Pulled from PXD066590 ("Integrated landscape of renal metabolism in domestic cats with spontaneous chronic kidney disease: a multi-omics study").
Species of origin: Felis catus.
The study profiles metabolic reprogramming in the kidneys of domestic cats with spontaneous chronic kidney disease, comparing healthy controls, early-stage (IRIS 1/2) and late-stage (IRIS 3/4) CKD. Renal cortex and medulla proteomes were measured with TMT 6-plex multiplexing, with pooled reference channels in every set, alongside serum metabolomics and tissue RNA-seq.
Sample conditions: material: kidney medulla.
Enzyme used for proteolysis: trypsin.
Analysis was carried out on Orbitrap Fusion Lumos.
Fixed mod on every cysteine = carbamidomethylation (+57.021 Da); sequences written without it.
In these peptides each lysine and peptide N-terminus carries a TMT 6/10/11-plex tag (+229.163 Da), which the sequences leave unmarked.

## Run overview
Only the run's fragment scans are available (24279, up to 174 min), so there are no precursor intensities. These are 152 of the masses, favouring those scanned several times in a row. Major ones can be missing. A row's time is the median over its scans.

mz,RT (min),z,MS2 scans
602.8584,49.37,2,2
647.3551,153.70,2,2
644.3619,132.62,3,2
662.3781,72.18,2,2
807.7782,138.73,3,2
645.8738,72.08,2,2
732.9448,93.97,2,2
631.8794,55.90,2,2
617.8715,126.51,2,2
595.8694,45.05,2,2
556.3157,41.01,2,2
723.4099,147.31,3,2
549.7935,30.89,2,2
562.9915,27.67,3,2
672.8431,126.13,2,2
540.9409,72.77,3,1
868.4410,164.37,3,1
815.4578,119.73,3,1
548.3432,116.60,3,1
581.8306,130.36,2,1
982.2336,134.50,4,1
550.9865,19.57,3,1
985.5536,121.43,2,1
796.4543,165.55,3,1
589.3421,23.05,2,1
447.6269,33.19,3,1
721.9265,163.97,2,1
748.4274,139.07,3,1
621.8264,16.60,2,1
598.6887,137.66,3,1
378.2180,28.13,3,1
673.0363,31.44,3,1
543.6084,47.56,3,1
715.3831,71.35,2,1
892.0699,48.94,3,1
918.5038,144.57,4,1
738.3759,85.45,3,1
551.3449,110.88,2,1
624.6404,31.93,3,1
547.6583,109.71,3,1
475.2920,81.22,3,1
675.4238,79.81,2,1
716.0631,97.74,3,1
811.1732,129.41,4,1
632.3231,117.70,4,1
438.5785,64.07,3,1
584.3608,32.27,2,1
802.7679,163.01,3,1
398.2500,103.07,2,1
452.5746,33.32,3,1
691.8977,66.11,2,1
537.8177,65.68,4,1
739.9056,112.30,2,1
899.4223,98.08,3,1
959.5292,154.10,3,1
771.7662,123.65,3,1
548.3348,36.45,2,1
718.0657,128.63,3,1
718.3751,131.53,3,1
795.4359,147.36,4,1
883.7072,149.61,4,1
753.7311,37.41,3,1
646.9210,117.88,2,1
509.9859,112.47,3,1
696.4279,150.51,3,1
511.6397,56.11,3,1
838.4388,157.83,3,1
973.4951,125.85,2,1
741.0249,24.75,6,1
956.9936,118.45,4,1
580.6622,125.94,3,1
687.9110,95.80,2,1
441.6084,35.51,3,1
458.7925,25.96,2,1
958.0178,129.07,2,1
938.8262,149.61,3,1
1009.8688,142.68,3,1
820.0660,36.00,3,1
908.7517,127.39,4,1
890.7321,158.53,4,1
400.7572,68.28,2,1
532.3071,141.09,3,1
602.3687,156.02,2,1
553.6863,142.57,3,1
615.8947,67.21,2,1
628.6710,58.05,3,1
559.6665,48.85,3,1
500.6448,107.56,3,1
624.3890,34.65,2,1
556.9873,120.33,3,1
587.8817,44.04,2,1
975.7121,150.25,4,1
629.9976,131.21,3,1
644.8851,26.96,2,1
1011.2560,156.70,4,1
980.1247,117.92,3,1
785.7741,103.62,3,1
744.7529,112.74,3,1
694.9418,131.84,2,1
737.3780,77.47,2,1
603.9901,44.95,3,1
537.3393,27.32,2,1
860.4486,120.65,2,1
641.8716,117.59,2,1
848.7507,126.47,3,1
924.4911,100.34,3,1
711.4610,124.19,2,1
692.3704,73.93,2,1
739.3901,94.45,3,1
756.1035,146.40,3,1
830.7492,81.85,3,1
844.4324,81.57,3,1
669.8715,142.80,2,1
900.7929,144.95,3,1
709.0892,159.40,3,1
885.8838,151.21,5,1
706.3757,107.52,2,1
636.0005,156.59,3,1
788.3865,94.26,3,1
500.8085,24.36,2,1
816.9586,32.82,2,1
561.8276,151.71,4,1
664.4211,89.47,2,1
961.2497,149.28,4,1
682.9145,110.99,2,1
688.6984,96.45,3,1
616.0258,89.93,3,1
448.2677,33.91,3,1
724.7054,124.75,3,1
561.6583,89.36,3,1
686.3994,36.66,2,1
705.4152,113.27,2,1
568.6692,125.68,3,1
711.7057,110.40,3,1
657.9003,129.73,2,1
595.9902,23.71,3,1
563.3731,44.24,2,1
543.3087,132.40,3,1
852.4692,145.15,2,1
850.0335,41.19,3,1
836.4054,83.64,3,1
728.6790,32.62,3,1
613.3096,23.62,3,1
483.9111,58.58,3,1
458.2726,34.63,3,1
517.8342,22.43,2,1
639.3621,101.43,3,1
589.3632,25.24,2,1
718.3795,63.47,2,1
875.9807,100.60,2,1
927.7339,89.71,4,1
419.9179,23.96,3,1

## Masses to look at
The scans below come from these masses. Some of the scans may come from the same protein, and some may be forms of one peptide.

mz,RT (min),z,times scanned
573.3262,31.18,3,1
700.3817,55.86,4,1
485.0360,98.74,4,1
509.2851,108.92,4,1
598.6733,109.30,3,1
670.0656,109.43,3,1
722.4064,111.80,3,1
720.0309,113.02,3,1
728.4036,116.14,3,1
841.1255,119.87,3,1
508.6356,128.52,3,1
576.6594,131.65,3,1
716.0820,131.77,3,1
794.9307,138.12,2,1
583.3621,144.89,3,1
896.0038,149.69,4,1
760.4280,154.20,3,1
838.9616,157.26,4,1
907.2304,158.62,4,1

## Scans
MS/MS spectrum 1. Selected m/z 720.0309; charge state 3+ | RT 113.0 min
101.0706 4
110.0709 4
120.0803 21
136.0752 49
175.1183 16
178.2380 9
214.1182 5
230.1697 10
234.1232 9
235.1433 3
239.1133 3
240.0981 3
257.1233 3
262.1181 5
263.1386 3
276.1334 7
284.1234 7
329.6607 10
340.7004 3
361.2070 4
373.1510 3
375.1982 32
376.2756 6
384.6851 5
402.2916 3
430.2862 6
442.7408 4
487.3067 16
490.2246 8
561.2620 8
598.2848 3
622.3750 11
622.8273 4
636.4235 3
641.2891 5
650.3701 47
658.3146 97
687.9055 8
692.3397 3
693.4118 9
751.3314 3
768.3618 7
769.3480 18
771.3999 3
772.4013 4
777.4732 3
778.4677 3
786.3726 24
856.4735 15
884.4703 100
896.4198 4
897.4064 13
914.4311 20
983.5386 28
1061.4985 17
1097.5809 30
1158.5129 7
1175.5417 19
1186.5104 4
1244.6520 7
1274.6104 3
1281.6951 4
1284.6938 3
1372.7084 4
Peptide candidates: {"SLGYAYVNFQQPADAER": "almost certain"}
Protein: Polyadenylate-binding protein (PABPC1, A0ABI7ZEA1)
Assigned peaks:
Imm-Q 101.0706
Imm-F 120.0803
Imm-Y 136.0752
y1 175.1183
int(VN) 214.1182
intact tag 230.1697
int(NF-CO) 234.1232
int(YV-CO) 235.1433
int(QQ) 257.1233
int(NF) 262.1181
int(YV) 263.1386
int(FQ) 276.1334
int(PAD) 284.1234
y6²⁺ 329.6607
y3 375.1982
y7-H2O²⁺ 384.6851
a2 402.2916
b2 430.2862
b3 487.3067
y4 490.2246
y5 561.2620
a4 622.3750
y6-NH3 641.2891
b4 650.3701
y6 658.3146
y7-H2O 768.3618
y7-NH3 769.3480
y7 786.3726
a6 856.4735
b6 884.4703
y8-H2O 896.4198
y8-NH3 897.4064
y8 914.4311
b7 983.5386
y9 1061.4985
b8 1097.5809
y10-NH3 1158.5129
y10 1175.5417
b9 1244.6520
y11 1274.6104
b10 1372.7084

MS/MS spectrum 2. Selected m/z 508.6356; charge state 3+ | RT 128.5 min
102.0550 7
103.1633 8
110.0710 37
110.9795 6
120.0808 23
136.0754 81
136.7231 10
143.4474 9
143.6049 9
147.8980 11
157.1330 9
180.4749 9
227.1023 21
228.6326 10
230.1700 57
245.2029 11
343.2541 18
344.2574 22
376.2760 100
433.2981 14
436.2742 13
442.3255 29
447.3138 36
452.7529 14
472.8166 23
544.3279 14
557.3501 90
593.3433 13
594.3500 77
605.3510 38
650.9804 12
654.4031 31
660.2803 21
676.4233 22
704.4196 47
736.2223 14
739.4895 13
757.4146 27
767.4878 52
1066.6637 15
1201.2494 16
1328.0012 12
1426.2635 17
Peptide candidates: {"LVDPLYSMK": "almost certain"}
Protein: Glucosamine-6-phosphate isomerase (GNPDA2, A0ABI7XUD9)
Assigned peaks:
Imm-Y 136.0754
intact tag 230.1700
b1 343.2541
y1 376.2760
b2 442.3255
b3 557.3501
y3 594.3500
b4 654.4031
a5 739.4895
y4 757.4146
b5 767.4878

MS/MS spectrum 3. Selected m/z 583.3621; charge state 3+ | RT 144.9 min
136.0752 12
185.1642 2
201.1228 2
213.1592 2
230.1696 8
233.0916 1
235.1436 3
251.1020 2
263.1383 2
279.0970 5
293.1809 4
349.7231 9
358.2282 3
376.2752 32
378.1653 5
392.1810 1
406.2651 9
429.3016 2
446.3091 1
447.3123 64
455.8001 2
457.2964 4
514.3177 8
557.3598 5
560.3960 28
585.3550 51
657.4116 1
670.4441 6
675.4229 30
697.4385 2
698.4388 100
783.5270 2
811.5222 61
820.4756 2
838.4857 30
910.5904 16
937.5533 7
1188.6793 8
Peptide candidates: {"GAVGALLVYDIAK": "almost certain"}
Protein: RAB11B, member RAS oncogene family (A0ABI7ZMD3)
Assigned peaks:
Imm-Y 136.0752
int(LV-CO) 185.1642
int(LV) 213.1592
intact tag 230.1696
int(VY-CO) 235.1436
int(YD-CO) 251.1020
int(VY) 263.1383
int(YD) 279.0970
b2 358.2282
y1 376.2752
int(VYD) 378.1653
int(YDI) 392.1810
a3 429.3016
y2 447.3123
b3 457.2964
b4 514.3177
a5 557.3598
y3 560.3960
b5 585.3550
y4-H2O 657.4116
a6 670.4441
y4 675.4229
b6 698.4388
a7 783.5270
b7 811.5222
y5-H2O 820.4756
y5 838.4857
b8 910.5904
y6 937.5533
b10 1188.6793

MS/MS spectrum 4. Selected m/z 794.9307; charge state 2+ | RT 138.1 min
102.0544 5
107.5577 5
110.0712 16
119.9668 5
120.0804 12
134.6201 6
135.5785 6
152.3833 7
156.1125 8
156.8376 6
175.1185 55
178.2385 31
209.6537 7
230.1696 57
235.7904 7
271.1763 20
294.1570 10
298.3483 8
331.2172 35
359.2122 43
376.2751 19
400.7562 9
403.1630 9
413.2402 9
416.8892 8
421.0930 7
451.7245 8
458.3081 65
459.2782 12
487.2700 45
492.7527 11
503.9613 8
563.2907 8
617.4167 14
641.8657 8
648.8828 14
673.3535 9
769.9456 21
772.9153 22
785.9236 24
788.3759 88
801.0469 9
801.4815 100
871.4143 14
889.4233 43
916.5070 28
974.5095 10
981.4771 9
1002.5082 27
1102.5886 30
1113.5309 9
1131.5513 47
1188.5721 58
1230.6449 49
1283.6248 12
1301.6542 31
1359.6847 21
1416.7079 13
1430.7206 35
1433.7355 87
Peptide candidates: {"EQWDTIEGLIR": "almost certain"}
Protein: 2,4-dienoyl-CoA reductase 1 (NADK, A0ABI7YMC4)
Assigned peaks:
Imm-E 102.0544
y1 175.1185
intact tag 230.1696
y2-NH3 271.1763
a1 331.2172
b1 359.2122
int(WDT) 403.1630
int(IEGL) 413.2402
y4 458.3081
a2 459.2782
b2 487.2700
b3 673.3535
precursor-H2O²⁺ 785.9236
b4 788.3759
y7 801.4815
b5-H2O 871.4143
b5 889.4233
y8 916.5070
a6 974.5095
b6 1002.5082
y9 1102.5886
b7-H2O 1113.5309
b7 1131.5513
b8 1188.5721
y10 1230.6449
b9 1301.6542

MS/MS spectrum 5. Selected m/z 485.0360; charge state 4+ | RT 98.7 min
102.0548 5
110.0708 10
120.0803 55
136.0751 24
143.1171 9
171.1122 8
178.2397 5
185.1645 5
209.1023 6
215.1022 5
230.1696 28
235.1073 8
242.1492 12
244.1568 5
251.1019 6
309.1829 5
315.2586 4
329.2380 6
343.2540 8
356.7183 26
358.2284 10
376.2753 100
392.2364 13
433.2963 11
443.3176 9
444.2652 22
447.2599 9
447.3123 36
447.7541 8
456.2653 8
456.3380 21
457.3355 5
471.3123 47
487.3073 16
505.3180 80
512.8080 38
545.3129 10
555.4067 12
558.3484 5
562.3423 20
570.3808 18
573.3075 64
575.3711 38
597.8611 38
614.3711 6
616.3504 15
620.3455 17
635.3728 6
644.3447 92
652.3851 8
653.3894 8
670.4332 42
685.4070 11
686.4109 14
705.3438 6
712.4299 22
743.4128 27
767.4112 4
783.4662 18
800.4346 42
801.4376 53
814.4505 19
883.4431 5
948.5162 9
Peptide candidates: {"VDEAVAVLQAHQAK": "almost certain"}
Protein: Polyadenylate-binding protein (PABPC1, A0ABI7ZEA1)
Assigned peaks:
Imm-E 102.0548
Imm-H 110.0708
int(AV-CO) 143.1171
int(AV) 171.1122
int(AH) 209.1023
intact tag 230.1696
int(LQ) 242.1492
b1 329.2380
y4²⁺ 356.7183
y1 376.2753
y5²⁺ 392.2364
b2 444.2652
y2 447.3123
y6-NH3²⁺ 447.7541
y6²⁺ 456.2653
y7²⁺ 512.8080
a3 545.3129
y3-NH3 558.3484
y8²⁺ 562.3423
b3 573.3075
y3 575.3711
y9²⁺ 597.8611
a4 616.3504
b4 644.3447
y4 712.4299
b5 743.4128
y5 783.4662
b6 814.4505
Likely also present: AGLVDDFEK (3+), giving b2 358.2284, b3 471.3123, y2 505.3180, b4 570.3808, y3 652.3851, b5 685.4070, y4 767.4112, b6 800.4346

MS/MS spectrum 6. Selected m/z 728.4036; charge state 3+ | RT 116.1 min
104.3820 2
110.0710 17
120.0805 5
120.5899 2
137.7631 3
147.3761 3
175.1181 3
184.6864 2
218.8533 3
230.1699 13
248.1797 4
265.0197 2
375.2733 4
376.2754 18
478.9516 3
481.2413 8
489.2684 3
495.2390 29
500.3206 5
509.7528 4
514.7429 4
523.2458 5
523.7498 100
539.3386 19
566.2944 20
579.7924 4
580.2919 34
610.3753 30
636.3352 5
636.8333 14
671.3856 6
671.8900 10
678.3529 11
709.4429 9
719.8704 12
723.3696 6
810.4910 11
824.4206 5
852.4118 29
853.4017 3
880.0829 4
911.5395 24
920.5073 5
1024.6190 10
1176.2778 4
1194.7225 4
Peptide candidates: {"CVFSEHGLLTTVAYK": "almost certain"}
Protein: glycerol kinase (GK, A0ABI7YSC8)
Assigned peaks:
Imm-H 110.0710
Imm-F 120.0805
intact tag 230.1699
y1 376.2754
b2 489.2684
b6²⁺ 495.2390
b7-H2O²⁺ 514.7429
b7²⁺ 523.7498
y2 539.3386
b8²⁺ 580.2919
y3 610.3753
b3 636.3352
b9²⁺ 636.8333
b10-H2O²⁺ 678.3529
y4 709.4429
b4 723.3696
y5 810.4910
a5 824.4206
b5 852.4118
y6 911.5395
y7 1024.6190
y9 1194.7225

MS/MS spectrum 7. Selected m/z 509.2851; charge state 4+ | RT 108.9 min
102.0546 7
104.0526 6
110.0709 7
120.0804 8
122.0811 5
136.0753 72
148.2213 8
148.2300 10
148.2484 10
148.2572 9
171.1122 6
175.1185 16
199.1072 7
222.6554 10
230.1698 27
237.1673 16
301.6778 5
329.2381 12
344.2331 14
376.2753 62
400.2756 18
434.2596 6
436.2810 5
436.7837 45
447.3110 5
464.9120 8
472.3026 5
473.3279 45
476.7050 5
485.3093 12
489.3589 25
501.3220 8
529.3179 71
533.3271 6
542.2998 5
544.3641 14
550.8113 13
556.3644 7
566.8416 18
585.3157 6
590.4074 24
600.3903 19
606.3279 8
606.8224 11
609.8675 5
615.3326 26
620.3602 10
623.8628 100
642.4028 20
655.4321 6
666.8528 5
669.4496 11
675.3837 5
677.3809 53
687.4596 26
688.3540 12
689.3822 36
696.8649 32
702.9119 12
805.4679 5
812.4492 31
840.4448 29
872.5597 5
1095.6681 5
Peptide candidates: {"VAEIYEEELRELRR": "almost certain"}
Protein: Desmin (DES, A0ABI7XZW9)
Assigned peaks:
Imm-E 102.0546
Imm-Y 136.0753
y1 175.1185
y3²⁺ 222.6554
intact tag 230.1698
b1 329.2381
b2 400.2756
y10³⁺ 464.9120
a3 501.3220
b3 529.3179
y8-NH3²⁺ 542.2998
y8²⁺ 550.8113
y9-H2O²⁺ 606.3279
y9-NH3²⁺ 606.8224
y9²⁺ 615.3326
b4 642.4028
y10-NH3²⁺ 688.3540
y10²⁺ 696.8649
b5 805.4679

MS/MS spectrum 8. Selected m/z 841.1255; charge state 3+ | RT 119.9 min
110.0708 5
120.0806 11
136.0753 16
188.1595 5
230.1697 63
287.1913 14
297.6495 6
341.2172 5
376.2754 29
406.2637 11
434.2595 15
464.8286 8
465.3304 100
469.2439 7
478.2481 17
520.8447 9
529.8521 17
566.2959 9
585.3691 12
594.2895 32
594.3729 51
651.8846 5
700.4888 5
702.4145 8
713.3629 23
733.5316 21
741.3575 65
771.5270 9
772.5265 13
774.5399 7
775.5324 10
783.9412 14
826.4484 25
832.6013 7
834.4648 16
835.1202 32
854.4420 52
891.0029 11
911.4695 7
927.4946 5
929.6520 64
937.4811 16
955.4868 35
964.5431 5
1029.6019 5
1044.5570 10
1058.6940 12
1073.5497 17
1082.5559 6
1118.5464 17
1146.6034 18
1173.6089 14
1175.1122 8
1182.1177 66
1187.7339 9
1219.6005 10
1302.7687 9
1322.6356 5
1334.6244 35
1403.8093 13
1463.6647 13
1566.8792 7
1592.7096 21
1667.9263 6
Peptide candidates: {"GFCFITYTDEEPVKK": "almost certain"}
Protein: RRM domain-containing protein (HNRNPDL, A0ABI7Z3V7)
Assigned peaks:
Imm-F 120.0806
Imm-Y 136.0753
intact tag 230.1697
b1 287.1913
y1 376.2754
a2 406.2637
b2 434.2595
y4²⁺ 465.3304
y5-H2O²⁺ 520.8447
y5²⁺ 529.8521
a3 566.2959
y6-H2O²⁺ 585.3691
b3 594.2895
y6²⁺ 594.3729
y7²⁺ 651.8846
y8²⁺ 702.4145
a4 713.3629
y2 733.5316
b4 741.3575
y9²⁺ 783.9412
a5 826.4484
y3 832.6013
y10²⁺ 834.4648
precursor-H2O³⁺ 835.1202
b5 854.4420
y11²⁺ 891.0029
a6 927.4946
y4 929.6520
b6-H2O 937.4811
b6 955.4868
y12²⁺ 964.5431
y13²⁺ 1044.5570
y5 1058.6940
b14²⁺ 1073.5497
b7 1118.5464
y6 1187.7339
b8 1219.6005
y7 1302.7687
b9 1334.6244
y8 1403.8093
b10 1463.6647
y9 1566.8792
b11 1592.7096
y10 1667.9263

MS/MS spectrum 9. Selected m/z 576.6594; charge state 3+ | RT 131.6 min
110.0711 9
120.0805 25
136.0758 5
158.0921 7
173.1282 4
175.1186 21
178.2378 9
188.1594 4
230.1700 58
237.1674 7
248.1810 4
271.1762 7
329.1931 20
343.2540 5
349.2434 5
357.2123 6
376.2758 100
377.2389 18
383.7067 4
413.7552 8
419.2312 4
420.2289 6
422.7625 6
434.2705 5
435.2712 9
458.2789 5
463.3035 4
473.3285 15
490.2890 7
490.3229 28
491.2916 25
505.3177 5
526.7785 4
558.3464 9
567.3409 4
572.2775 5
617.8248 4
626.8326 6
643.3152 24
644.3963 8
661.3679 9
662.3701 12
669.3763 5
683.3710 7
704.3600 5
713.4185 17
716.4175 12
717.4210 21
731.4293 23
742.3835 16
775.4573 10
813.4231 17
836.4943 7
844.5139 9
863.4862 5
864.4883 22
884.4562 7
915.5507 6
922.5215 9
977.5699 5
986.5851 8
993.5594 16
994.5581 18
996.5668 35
Peptide candidates: {"LFPGSLAAVAQDGPR": "almost certain"}
Protein: Nudix hydrolase domain-containing protein (NUDT14, A0ABI7X8C5)
Assigned peaks:
Imm-F 120.0805
y1-NH3 158.0921
y1 175.1186
intact tag 230.1700
y3 329.1931
b1 343.2540
b2 490.3229
y5 572.2775
y6 643.3152
b4 644.3963
b5-H2O 713.4185
b5 731.4293
y7 742.3835
y8 813.4231
b6 844.5139
precursor²⁺ 864.4883
y9 884.4562
b7 915.5507
b8 986.5851

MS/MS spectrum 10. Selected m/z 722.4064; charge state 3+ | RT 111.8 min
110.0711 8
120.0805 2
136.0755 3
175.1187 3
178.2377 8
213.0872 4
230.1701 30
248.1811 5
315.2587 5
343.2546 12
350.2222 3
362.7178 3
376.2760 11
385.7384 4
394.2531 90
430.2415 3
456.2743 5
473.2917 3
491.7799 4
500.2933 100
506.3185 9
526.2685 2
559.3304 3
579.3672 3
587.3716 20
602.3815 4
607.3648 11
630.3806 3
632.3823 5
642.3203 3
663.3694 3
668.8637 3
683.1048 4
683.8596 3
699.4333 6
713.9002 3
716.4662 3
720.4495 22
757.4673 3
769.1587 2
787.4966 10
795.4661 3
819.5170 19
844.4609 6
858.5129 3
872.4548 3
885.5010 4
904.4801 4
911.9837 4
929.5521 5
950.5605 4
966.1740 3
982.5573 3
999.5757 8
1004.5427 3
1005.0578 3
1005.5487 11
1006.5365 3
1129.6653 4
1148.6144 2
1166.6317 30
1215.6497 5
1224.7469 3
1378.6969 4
Peptide candidates: {"LYTLVMTDPDAPSRK": "almost certain"}
Protein: Phosphatidylethanolamine-binding protein 1 (PEBP1, A0ABI7Z938)
Assigned peaks:
Imm-Y 136.0755
int(DP) 213.0872
intact tag 230.1701
a1 315.2587
b1 343.2546
y4-NH3²⁺ 350.2222
y1 376.2760
y5-NH3²⁺ 385.7384
y5²⁺ 394.2531
y7-NH3²⁺ 491.7799
y7²⁺ 500.2933
b2 506.3185
a3 579.3672
y3-NH3 602.3815
b3 607.3648
y4-NH3 699.4333
y4 716.4662
b4 720.4495
y5 787.4966
b5 819.5170
y6-NH3 885.5010
y14²⁺ 911.9837
b6 950.5605
y7-NH3 982.5573
y7 999.5757
b8-H2O 1148.6144
b8 1166.6317
y9 1215.6497

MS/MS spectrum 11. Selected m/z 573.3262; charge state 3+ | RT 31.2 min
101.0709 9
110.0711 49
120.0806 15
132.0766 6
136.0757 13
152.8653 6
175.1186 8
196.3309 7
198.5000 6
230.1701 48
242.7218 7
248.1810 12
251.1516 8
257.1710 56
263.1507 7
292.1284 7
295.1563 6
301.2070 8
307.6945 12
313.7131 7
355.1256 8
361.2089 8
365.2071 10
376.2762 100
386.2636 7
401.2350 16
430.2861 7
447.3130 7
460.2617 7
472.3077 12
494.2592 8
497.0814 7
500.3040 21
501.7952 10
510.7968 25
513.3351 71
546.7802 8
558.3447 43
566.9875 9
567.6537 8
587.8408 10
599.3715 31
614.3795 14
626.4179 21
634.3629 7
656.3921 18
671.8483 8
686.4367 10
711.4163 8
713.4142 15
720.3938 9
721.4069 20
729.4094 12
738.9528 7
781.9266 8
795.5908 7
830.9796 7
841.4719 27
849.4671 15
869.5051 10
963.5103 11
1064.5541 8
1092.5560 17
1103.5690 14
Peptide candidates: {"TVQYQNELHK": "almost certain"}
Protein: RAB22A, member RAS oncogene family (RAB22A, A0ABI7WII7)
Assigned peaks:
Imm-Q 101.0709
Imm-H 110.0711
Imm-Y 136.0757
intact tag 230.1701
int(LH) 251.1516
y2²⁺ 257.1710
int(QY) 292.1284
y3²⁺ 313.7131
y1 376.2762
b2 430.2861
y2 513.3351
b3 558.3447
precursor-NH3³⁺ 567.6537
y3 626.4179
b9²⁺ 671.8483
b4 721.4069
b5 849.4671
y5 869.5051
b6 963.5103
a7 1064.5541
b7 1092.5560

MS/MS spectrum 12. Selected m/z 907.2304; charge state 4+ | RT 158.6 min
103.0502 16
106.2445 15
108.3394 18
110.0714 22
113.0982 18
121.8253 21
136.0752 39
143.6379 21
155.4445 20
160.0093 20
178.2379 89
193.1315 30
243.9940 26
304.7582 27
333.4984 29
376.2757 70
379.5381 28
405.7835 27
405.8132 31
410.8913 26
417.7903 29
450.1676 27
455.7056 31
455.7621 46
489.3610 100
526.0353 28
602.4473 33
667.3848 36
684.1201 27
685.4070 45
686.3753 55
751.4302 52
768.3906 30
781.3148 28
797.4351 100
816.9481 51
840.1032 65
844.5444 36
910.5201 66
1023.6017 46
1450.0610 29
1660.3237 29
Peptide candidates: {"INNPELLGQYMIDAGTEFGPGTAYGNALIK": "highly likely"}
Protein: Endophilin-B1 (SH3GLB1, A0ABI7YU88)
Assigned peaks:
Imm-Y 136.0752
y1 376.2757
y2 489.3610
y3 602.4473
y11²⁺ 667.3848
b5 797.4351
y6 844.5444
b6 910.5201
b7 1023.6017

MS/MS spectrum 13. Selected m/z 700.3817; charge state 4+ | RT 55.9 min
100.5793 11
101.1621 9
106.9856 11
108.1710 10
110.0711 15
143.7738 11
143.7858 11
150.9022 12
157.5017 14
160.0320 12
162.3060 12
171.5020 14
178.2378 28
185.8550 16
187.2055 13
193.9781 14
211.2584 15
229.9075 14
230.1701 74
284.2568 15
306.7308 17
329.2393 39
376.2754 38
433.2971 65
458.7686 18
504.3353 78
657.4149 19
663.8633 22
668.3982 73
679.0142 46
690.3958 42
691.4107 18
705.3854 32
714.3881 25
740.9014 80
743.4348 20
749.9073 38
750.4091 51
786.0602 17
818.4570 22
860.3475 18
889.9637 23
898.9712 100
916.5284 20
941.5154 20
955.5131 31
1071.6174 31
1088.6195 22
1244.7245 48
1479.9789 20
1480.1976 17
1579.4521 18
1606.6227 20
Peptide candidates: {"LGASTSAVATHTTAPSGGLAGAGEAGK": "highly likely"}
Protein: Coronin (CORO1B, A0ABI8A6A9)
Assigned peaks:
Imm-H 110.0711
intact tag 230.1701
y1 376.2754
y2 433.2971
y3 504.3353
b12²⁺ 663.8633
y5 690.3958
b13-H2O²⁺ 705.3854
b13²⁺ 714.3881
b14-H2O²⁺ 740.9014
b14²⁺ 749.9073
b14²⁺+i 750.4091
y7 818.4570
b18-H2O²⁺ 889.9637
b18²⁺ 898.9712
b8 916.5284
b19²⁺ 955.5131
b10 1088.6195

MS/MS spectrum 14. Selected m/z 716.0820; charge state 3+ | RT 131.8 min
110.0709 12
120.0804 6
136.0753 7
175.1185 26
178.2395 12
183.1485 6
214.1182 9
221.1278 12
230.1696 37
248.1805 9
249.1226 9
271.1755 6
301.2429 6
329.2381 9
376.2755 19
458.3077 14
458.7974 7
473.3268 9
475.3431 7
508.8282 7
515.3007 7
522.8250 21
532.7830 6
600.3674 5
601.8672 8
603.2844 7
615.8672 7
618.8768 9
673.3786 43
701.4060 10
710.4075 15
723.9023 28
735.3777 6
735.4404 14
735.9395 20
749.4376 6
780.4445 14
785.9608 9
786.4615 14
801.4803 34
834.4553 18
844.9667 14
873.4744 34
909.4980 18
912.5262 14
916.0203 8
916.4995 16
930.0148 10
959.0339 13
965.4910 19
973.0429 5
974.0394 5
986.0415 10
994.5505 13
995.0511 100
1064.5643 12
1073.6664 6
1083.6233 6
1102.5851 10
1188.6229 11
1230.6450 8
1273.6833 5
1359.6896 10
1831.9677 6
Relative to scan 4, this peptide measures about 557.38 Da heavier. The peaks in common include scan 4's y1, y4, y7, y8, y9 and y10.
Peptide candidates: {"VTKEQWDTIEGLIR": "almost certain"}
Protein: 2,4-dienoyl-CoA reductase 1 (NADK, A0ABI7YMC4)
Assigned peaks:
y1 175.1185
intact tag 230.1696
y2-NH3 271.1755
a1 301.2429
b1 329.2381
y4 458.3077
b4²⁺ 458.7974
b5²⁺ 522.8250
b6²⁺ 615.8672
b7²⁺ 673.3786
precursor-NH3³⁺ 710.4075
b8²⁺ 723.9023
b9²⁺ 780.4445
y7 801.4803
b10²⁺ 844.9667
b11²⁺ 873.4744
y13²⁺ 909.4980
y8 916.4995
b12²⁺ 930.0148
y9 1102.5851
y10 1230.6450
y11 1359.6896

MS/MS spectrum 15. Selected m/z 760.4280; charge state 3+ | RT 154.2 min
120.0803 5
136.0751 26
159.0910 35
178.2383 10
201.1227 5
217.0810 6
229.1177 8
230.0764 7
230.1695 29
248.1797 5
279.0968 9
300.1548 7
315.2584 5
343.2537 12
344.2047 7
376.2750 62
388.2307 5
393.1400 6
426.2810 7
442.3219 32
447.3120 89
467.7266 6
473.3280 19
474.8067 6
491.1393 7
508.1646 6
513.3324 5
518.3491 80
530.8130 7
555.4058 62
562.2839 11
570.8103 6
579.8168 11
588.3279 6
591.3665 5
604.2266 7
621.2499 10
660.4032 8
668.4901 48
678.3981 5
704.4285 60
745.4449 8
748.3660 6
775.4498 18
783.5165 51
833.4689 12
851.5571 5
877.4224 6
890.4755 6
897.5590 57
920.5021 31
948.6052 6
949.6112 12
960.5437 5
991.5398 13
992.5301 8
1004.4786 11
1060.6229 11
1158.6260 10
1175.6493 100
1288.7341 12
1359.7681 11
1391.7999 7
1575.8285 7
Peptide candidates: {"LVILDNYDLASEWAAK": "almost certain"}
Protein: Glucosamine-6-phosphate isomerase (GNPDA2, A0ABI7XUD9)
Assigned peaks:
Imm-Y 136.0751
Imm-W 159.0910
int(LD-CO) 201.1227
int(SE) 217.0810
int(LD) 229.1177
int(DN) 230.0764
intact tag 230.1695
int(YD) 279.0968
int(DLA) 300.1548
a1 315.2584
b1 343.2537
y4-NH3²⁺ 344.2047
y1 376.2750
int(DNY) 393.1400
b2 442.3219
y2 447.3120
int(DNYD) 508.1646
y3 518.3491
b3 555.4058
b4 668.4901
y4 704.4285
b5 783.5165
y5 833.4689
b6 897.5590
y6 920.5021
y7 991.5398
b7 1060.6229
b8-NH3 1158.6260
b8 1175.6493
b9 1288.7341
b10 1359.7681

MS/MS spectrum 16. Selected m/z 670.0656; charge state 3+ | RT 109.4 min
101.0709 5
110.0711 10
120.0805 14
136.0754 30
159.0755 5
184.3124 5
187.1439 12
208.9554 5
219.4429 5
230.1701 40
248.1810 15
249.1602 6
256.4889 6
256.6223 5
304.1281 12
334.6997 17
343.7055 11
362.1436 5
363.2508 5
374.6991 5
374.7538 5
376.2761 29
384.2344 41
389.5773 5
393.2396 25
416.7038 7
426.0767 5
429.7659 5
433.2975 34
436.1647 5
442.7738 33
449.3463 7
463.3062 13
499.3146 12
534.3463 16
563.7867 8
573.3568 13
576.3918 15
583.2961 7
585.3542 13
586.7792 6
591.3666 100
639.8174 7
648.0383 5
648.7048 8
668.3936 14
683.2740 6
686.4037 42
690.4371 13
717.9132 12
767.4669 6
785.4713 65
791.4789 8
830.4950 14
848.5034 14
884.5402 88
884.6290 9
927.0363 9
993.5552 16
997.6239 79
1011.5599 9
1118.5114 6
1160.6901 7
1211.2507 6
Peptide candidates: {"QVQTVVLYGTVGTGK": "almost certain"}
Protein: NLR family member X1 (NLRX1, A0ABI7XRU9)
Assigned peaks:
Imm-Q 101.0709
Imm-Y 136.0754
int(GT) 159.0755
intact tag 230.1701
y1 376.2761
y2 433.2975
y3 534.3463
y4-H2O 573.3568
b3 585.3542
y4 591.3666
b4-H2O 668.3936
b4 686.4037
y5 690.4371
b5-H2O 767.4669
b5 785.4713
y6 791.4789
y7-H2O 830.4950
y7 848.5034
b6 884.5402
y8-H2O 993.5552
b7 997.6239
y8 1011.5599
b8 1160.6901

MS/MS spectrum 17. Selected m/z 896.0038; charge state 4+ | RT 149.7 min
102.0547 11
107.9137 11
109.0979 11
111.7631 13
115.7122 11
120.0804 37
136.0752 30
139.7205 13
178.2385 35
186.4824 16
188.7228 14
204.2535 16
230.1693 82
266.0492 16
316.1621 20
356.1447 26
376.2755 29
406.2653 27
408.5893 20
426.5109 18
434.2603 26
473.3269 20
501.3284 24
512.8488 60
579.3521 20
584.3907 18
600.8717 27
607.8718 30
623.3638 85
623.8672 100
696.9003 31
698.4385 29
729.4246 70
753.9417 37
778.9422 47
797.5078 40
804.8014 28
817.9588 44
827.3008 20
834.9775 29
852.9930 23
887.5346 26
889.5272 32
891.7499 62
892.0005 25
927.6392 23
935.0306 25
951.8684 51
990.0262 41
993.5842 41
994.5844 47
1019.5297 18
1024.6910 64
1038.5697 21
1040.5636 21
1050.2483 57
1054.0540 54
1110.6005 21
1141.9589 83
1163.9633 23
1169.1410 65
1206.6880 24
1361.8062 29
Peptide candidates: {"GFPIKEDFLEQSEQLFGAKPVSLTGR": "highly likely"}
Protein: Serpin domain-containing protein (SERPINF2, A0ABI8AJH7)
Assigned peaks:
Imm-E 102.0547
Imm-F 120.0804
intact tag 230.1693
y3-NH3 316.1621
a2 406.2653
b2 434.2603
b5²⁺ 501.3284
y10²⁺ 607.8718
b7²⁺ 623.3638
b7²⁺+i 623.8672
b8²⁺ 696.9003
y7 729.4246
b10²⁺ 817.9588
precursor-NH3⁴⁺ 891.7499
precursor-NH3⁴⁺+i 892.0005
b13²⁺ 990.0262
y17²⁺ 1038.5697
b14²⁺ 1054.0540
b15²⁺ 1110.6005
y11 1361.8062

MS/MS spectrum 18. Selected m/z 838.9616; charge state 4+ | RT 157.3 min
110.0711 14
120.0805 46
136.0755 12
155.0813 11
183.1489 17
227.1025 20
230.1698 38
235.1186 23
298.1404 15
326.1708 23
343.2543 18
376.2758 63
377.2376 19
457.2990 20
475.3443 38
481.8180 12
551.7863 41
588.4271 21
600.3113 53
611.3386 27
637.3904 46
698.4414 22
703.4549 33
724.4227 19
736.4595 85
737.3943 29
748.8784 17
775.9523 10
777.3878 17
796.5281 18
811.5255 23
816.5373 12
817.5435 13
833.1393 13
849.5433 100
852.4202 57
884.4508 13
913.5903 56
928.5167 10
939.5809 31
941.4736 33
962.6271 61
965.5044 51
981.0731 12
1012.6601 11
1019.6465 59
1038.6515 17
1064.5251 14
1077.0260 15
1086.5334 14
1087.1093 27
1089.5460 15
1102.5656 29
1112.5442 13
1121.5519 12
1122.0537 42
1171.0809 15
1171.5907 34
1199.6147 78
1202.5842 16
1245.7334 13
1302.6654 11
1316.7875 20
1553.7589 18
Peptide candidates: {"FYALCGFGGVLSCGLTHTAVVPLDLVK": "almost certain"}
Protein: Solute carrier family 25 member 3 (SLC25A3, A0ABI7Z9Q1)
Assigned peaks:
Imm-H 110.0711
Imm-F 120.0805
Imm-Y 136.0755
intact tag 230.1698
int(PLD) 326.1708
y1 376.2758
b1 377.2376
y6²⁺ 457.2990
y2 475.3443
y3 588.4271
b3 611.3386
y4 703.4549
b4 724.4227
y5 816.5373
b5 884.4508
y6 913.5903
b6 941.4736
y7 1012.6601
b18-H2O²⁺ 1077.0260
b19-H2O²⁺ 1112.5442
b19²⁺ 1121.5519
b20²⁺ 1171.0809
b20²⁺+i 1171.5907
b9 1202.5842

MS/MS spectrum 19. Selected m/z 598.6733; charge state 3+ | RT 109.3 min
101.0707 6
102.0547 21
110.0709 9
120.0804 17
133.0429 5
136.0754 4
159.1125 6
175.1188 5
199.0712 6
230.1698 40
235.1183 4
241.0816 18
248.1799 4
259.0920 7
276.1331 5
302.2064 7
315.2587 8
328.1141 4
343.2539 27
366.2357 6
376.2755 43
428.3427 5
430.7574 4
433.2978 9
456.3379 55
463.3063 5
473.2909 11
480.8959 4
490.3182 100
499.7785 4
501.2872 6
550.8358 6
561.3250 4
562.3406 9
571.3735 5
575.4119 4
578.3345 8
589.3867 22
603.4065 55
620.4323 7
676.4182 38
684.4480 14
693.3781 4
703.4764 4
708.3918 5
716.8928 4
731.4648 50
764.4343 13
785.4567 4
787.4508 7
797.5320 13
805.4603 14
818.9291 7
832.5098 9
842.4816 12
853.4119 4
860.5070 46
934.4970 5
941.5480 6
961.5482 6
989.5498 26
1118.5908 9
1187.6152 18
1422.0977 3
Peptide candidates: {"LIFQEEESVNK": "almost certain"}
Protein: LPS responsive beige-like anchor protein (LRBA, A0ABI7YHW0)
Assigned peaks:
Imm-Q 101.0707
Imm-E 102.0547
Imm-F 120.0804
intact tag 230.1698
int(EE-H2O) 241.0816
int(EE) 259.0920
int(FQ) 276.1331
a1 315.2587
b1 343.2539
y1 376.2755
a2 428.3427
b2 456.3379
y2-NH3 473.2909
y2 490.3182
y3-H2O 571.3735
a3 575.4119
y3 589.3867
b3 603.4065
y4 676.4182
b4 731.4648
y5-H2O 787.4508
y5 805.4603
a5 832.5098
b5 860.5070
y6 934.4970
a6 961.5482
b6 989.5498
b7 1118.5908
b8-H2O 1187.6152

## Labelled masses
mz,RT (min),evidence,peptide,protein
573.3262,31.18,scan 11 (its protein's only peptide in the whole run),TVQYQNELHK,RAB22A (rests on one peptide)
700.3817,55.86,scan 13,LGASTSAVATHTTAPSGGLAGAGEAGK,CORO1B
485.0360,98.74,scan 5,VDEAVAVLQAHQAK,PABPC1
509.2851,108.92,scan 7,VAEIYEEELRELRR,DES
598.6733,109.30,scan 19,LIFQEEESVNK,LRBA
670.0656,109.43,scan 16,QVQTVVLYGTVGTGK,NLRX1
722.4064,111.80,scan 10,LYTLVMTDPDAPSRK,PEBP1
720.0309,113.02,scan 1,SLGYAYVNFQQPADAER,PABPC1
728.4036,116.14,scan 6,CVFSEHGLLTTVAYK,glycerol kinase (A0ABI7YSC8)
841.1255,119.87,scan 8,GFCFITYTDEEPVKK,HNRNPDL
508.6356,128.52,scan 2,LVDPLYSMK,GNPDA2
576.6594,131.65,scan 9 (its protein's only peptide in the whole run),LFPGSLAAVAQDGPR,NUDT14 (rests on one peptide)
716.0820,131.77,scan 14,VTKEQWDTIEGLIR,NADK
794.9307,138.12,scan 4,EQWDTIEGLIR,NADK
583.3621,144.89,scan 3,GAVGALLVYDIAK,"RAB11B, member RAS oncogene family (A0ABI7ZMD3)"
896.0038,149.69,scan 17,GFPIKEDFLEQSEQLFGAKPVSLTGR,SERPINF2
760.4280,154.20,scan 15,LVILDNYDLASEWAAK,GNPDA2
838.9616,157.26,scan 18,FYALCGFGGVLSCGLTHTAVVPLDLVK,SLC25A3
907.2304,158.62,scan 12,INNPELLGQYMIDAGTEFGPGTAYGNALIK,SH3GLB1

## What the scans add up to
- Scans 1 and 5: 2 peptides of Polyadenylate-binding protein (PABPC1, A0ABI7ZEA1). These scans cover residues 51-67 and 607-620 of its 636 residues.
- Scans 2 and 15: 2 peptides of Glucosamine-6-phosphate isomerase (GNPDA2, A0ABI7XUD9). These scans cover residues 3-18 and 265-273 of its 276 residues.
- Scans 4 and 14: 2 peptides of 2,4-dienoyl-CoA reductase 1 (NADK, A0ABI7YMC4). These scans cover residues 514-527 of its 532 residues.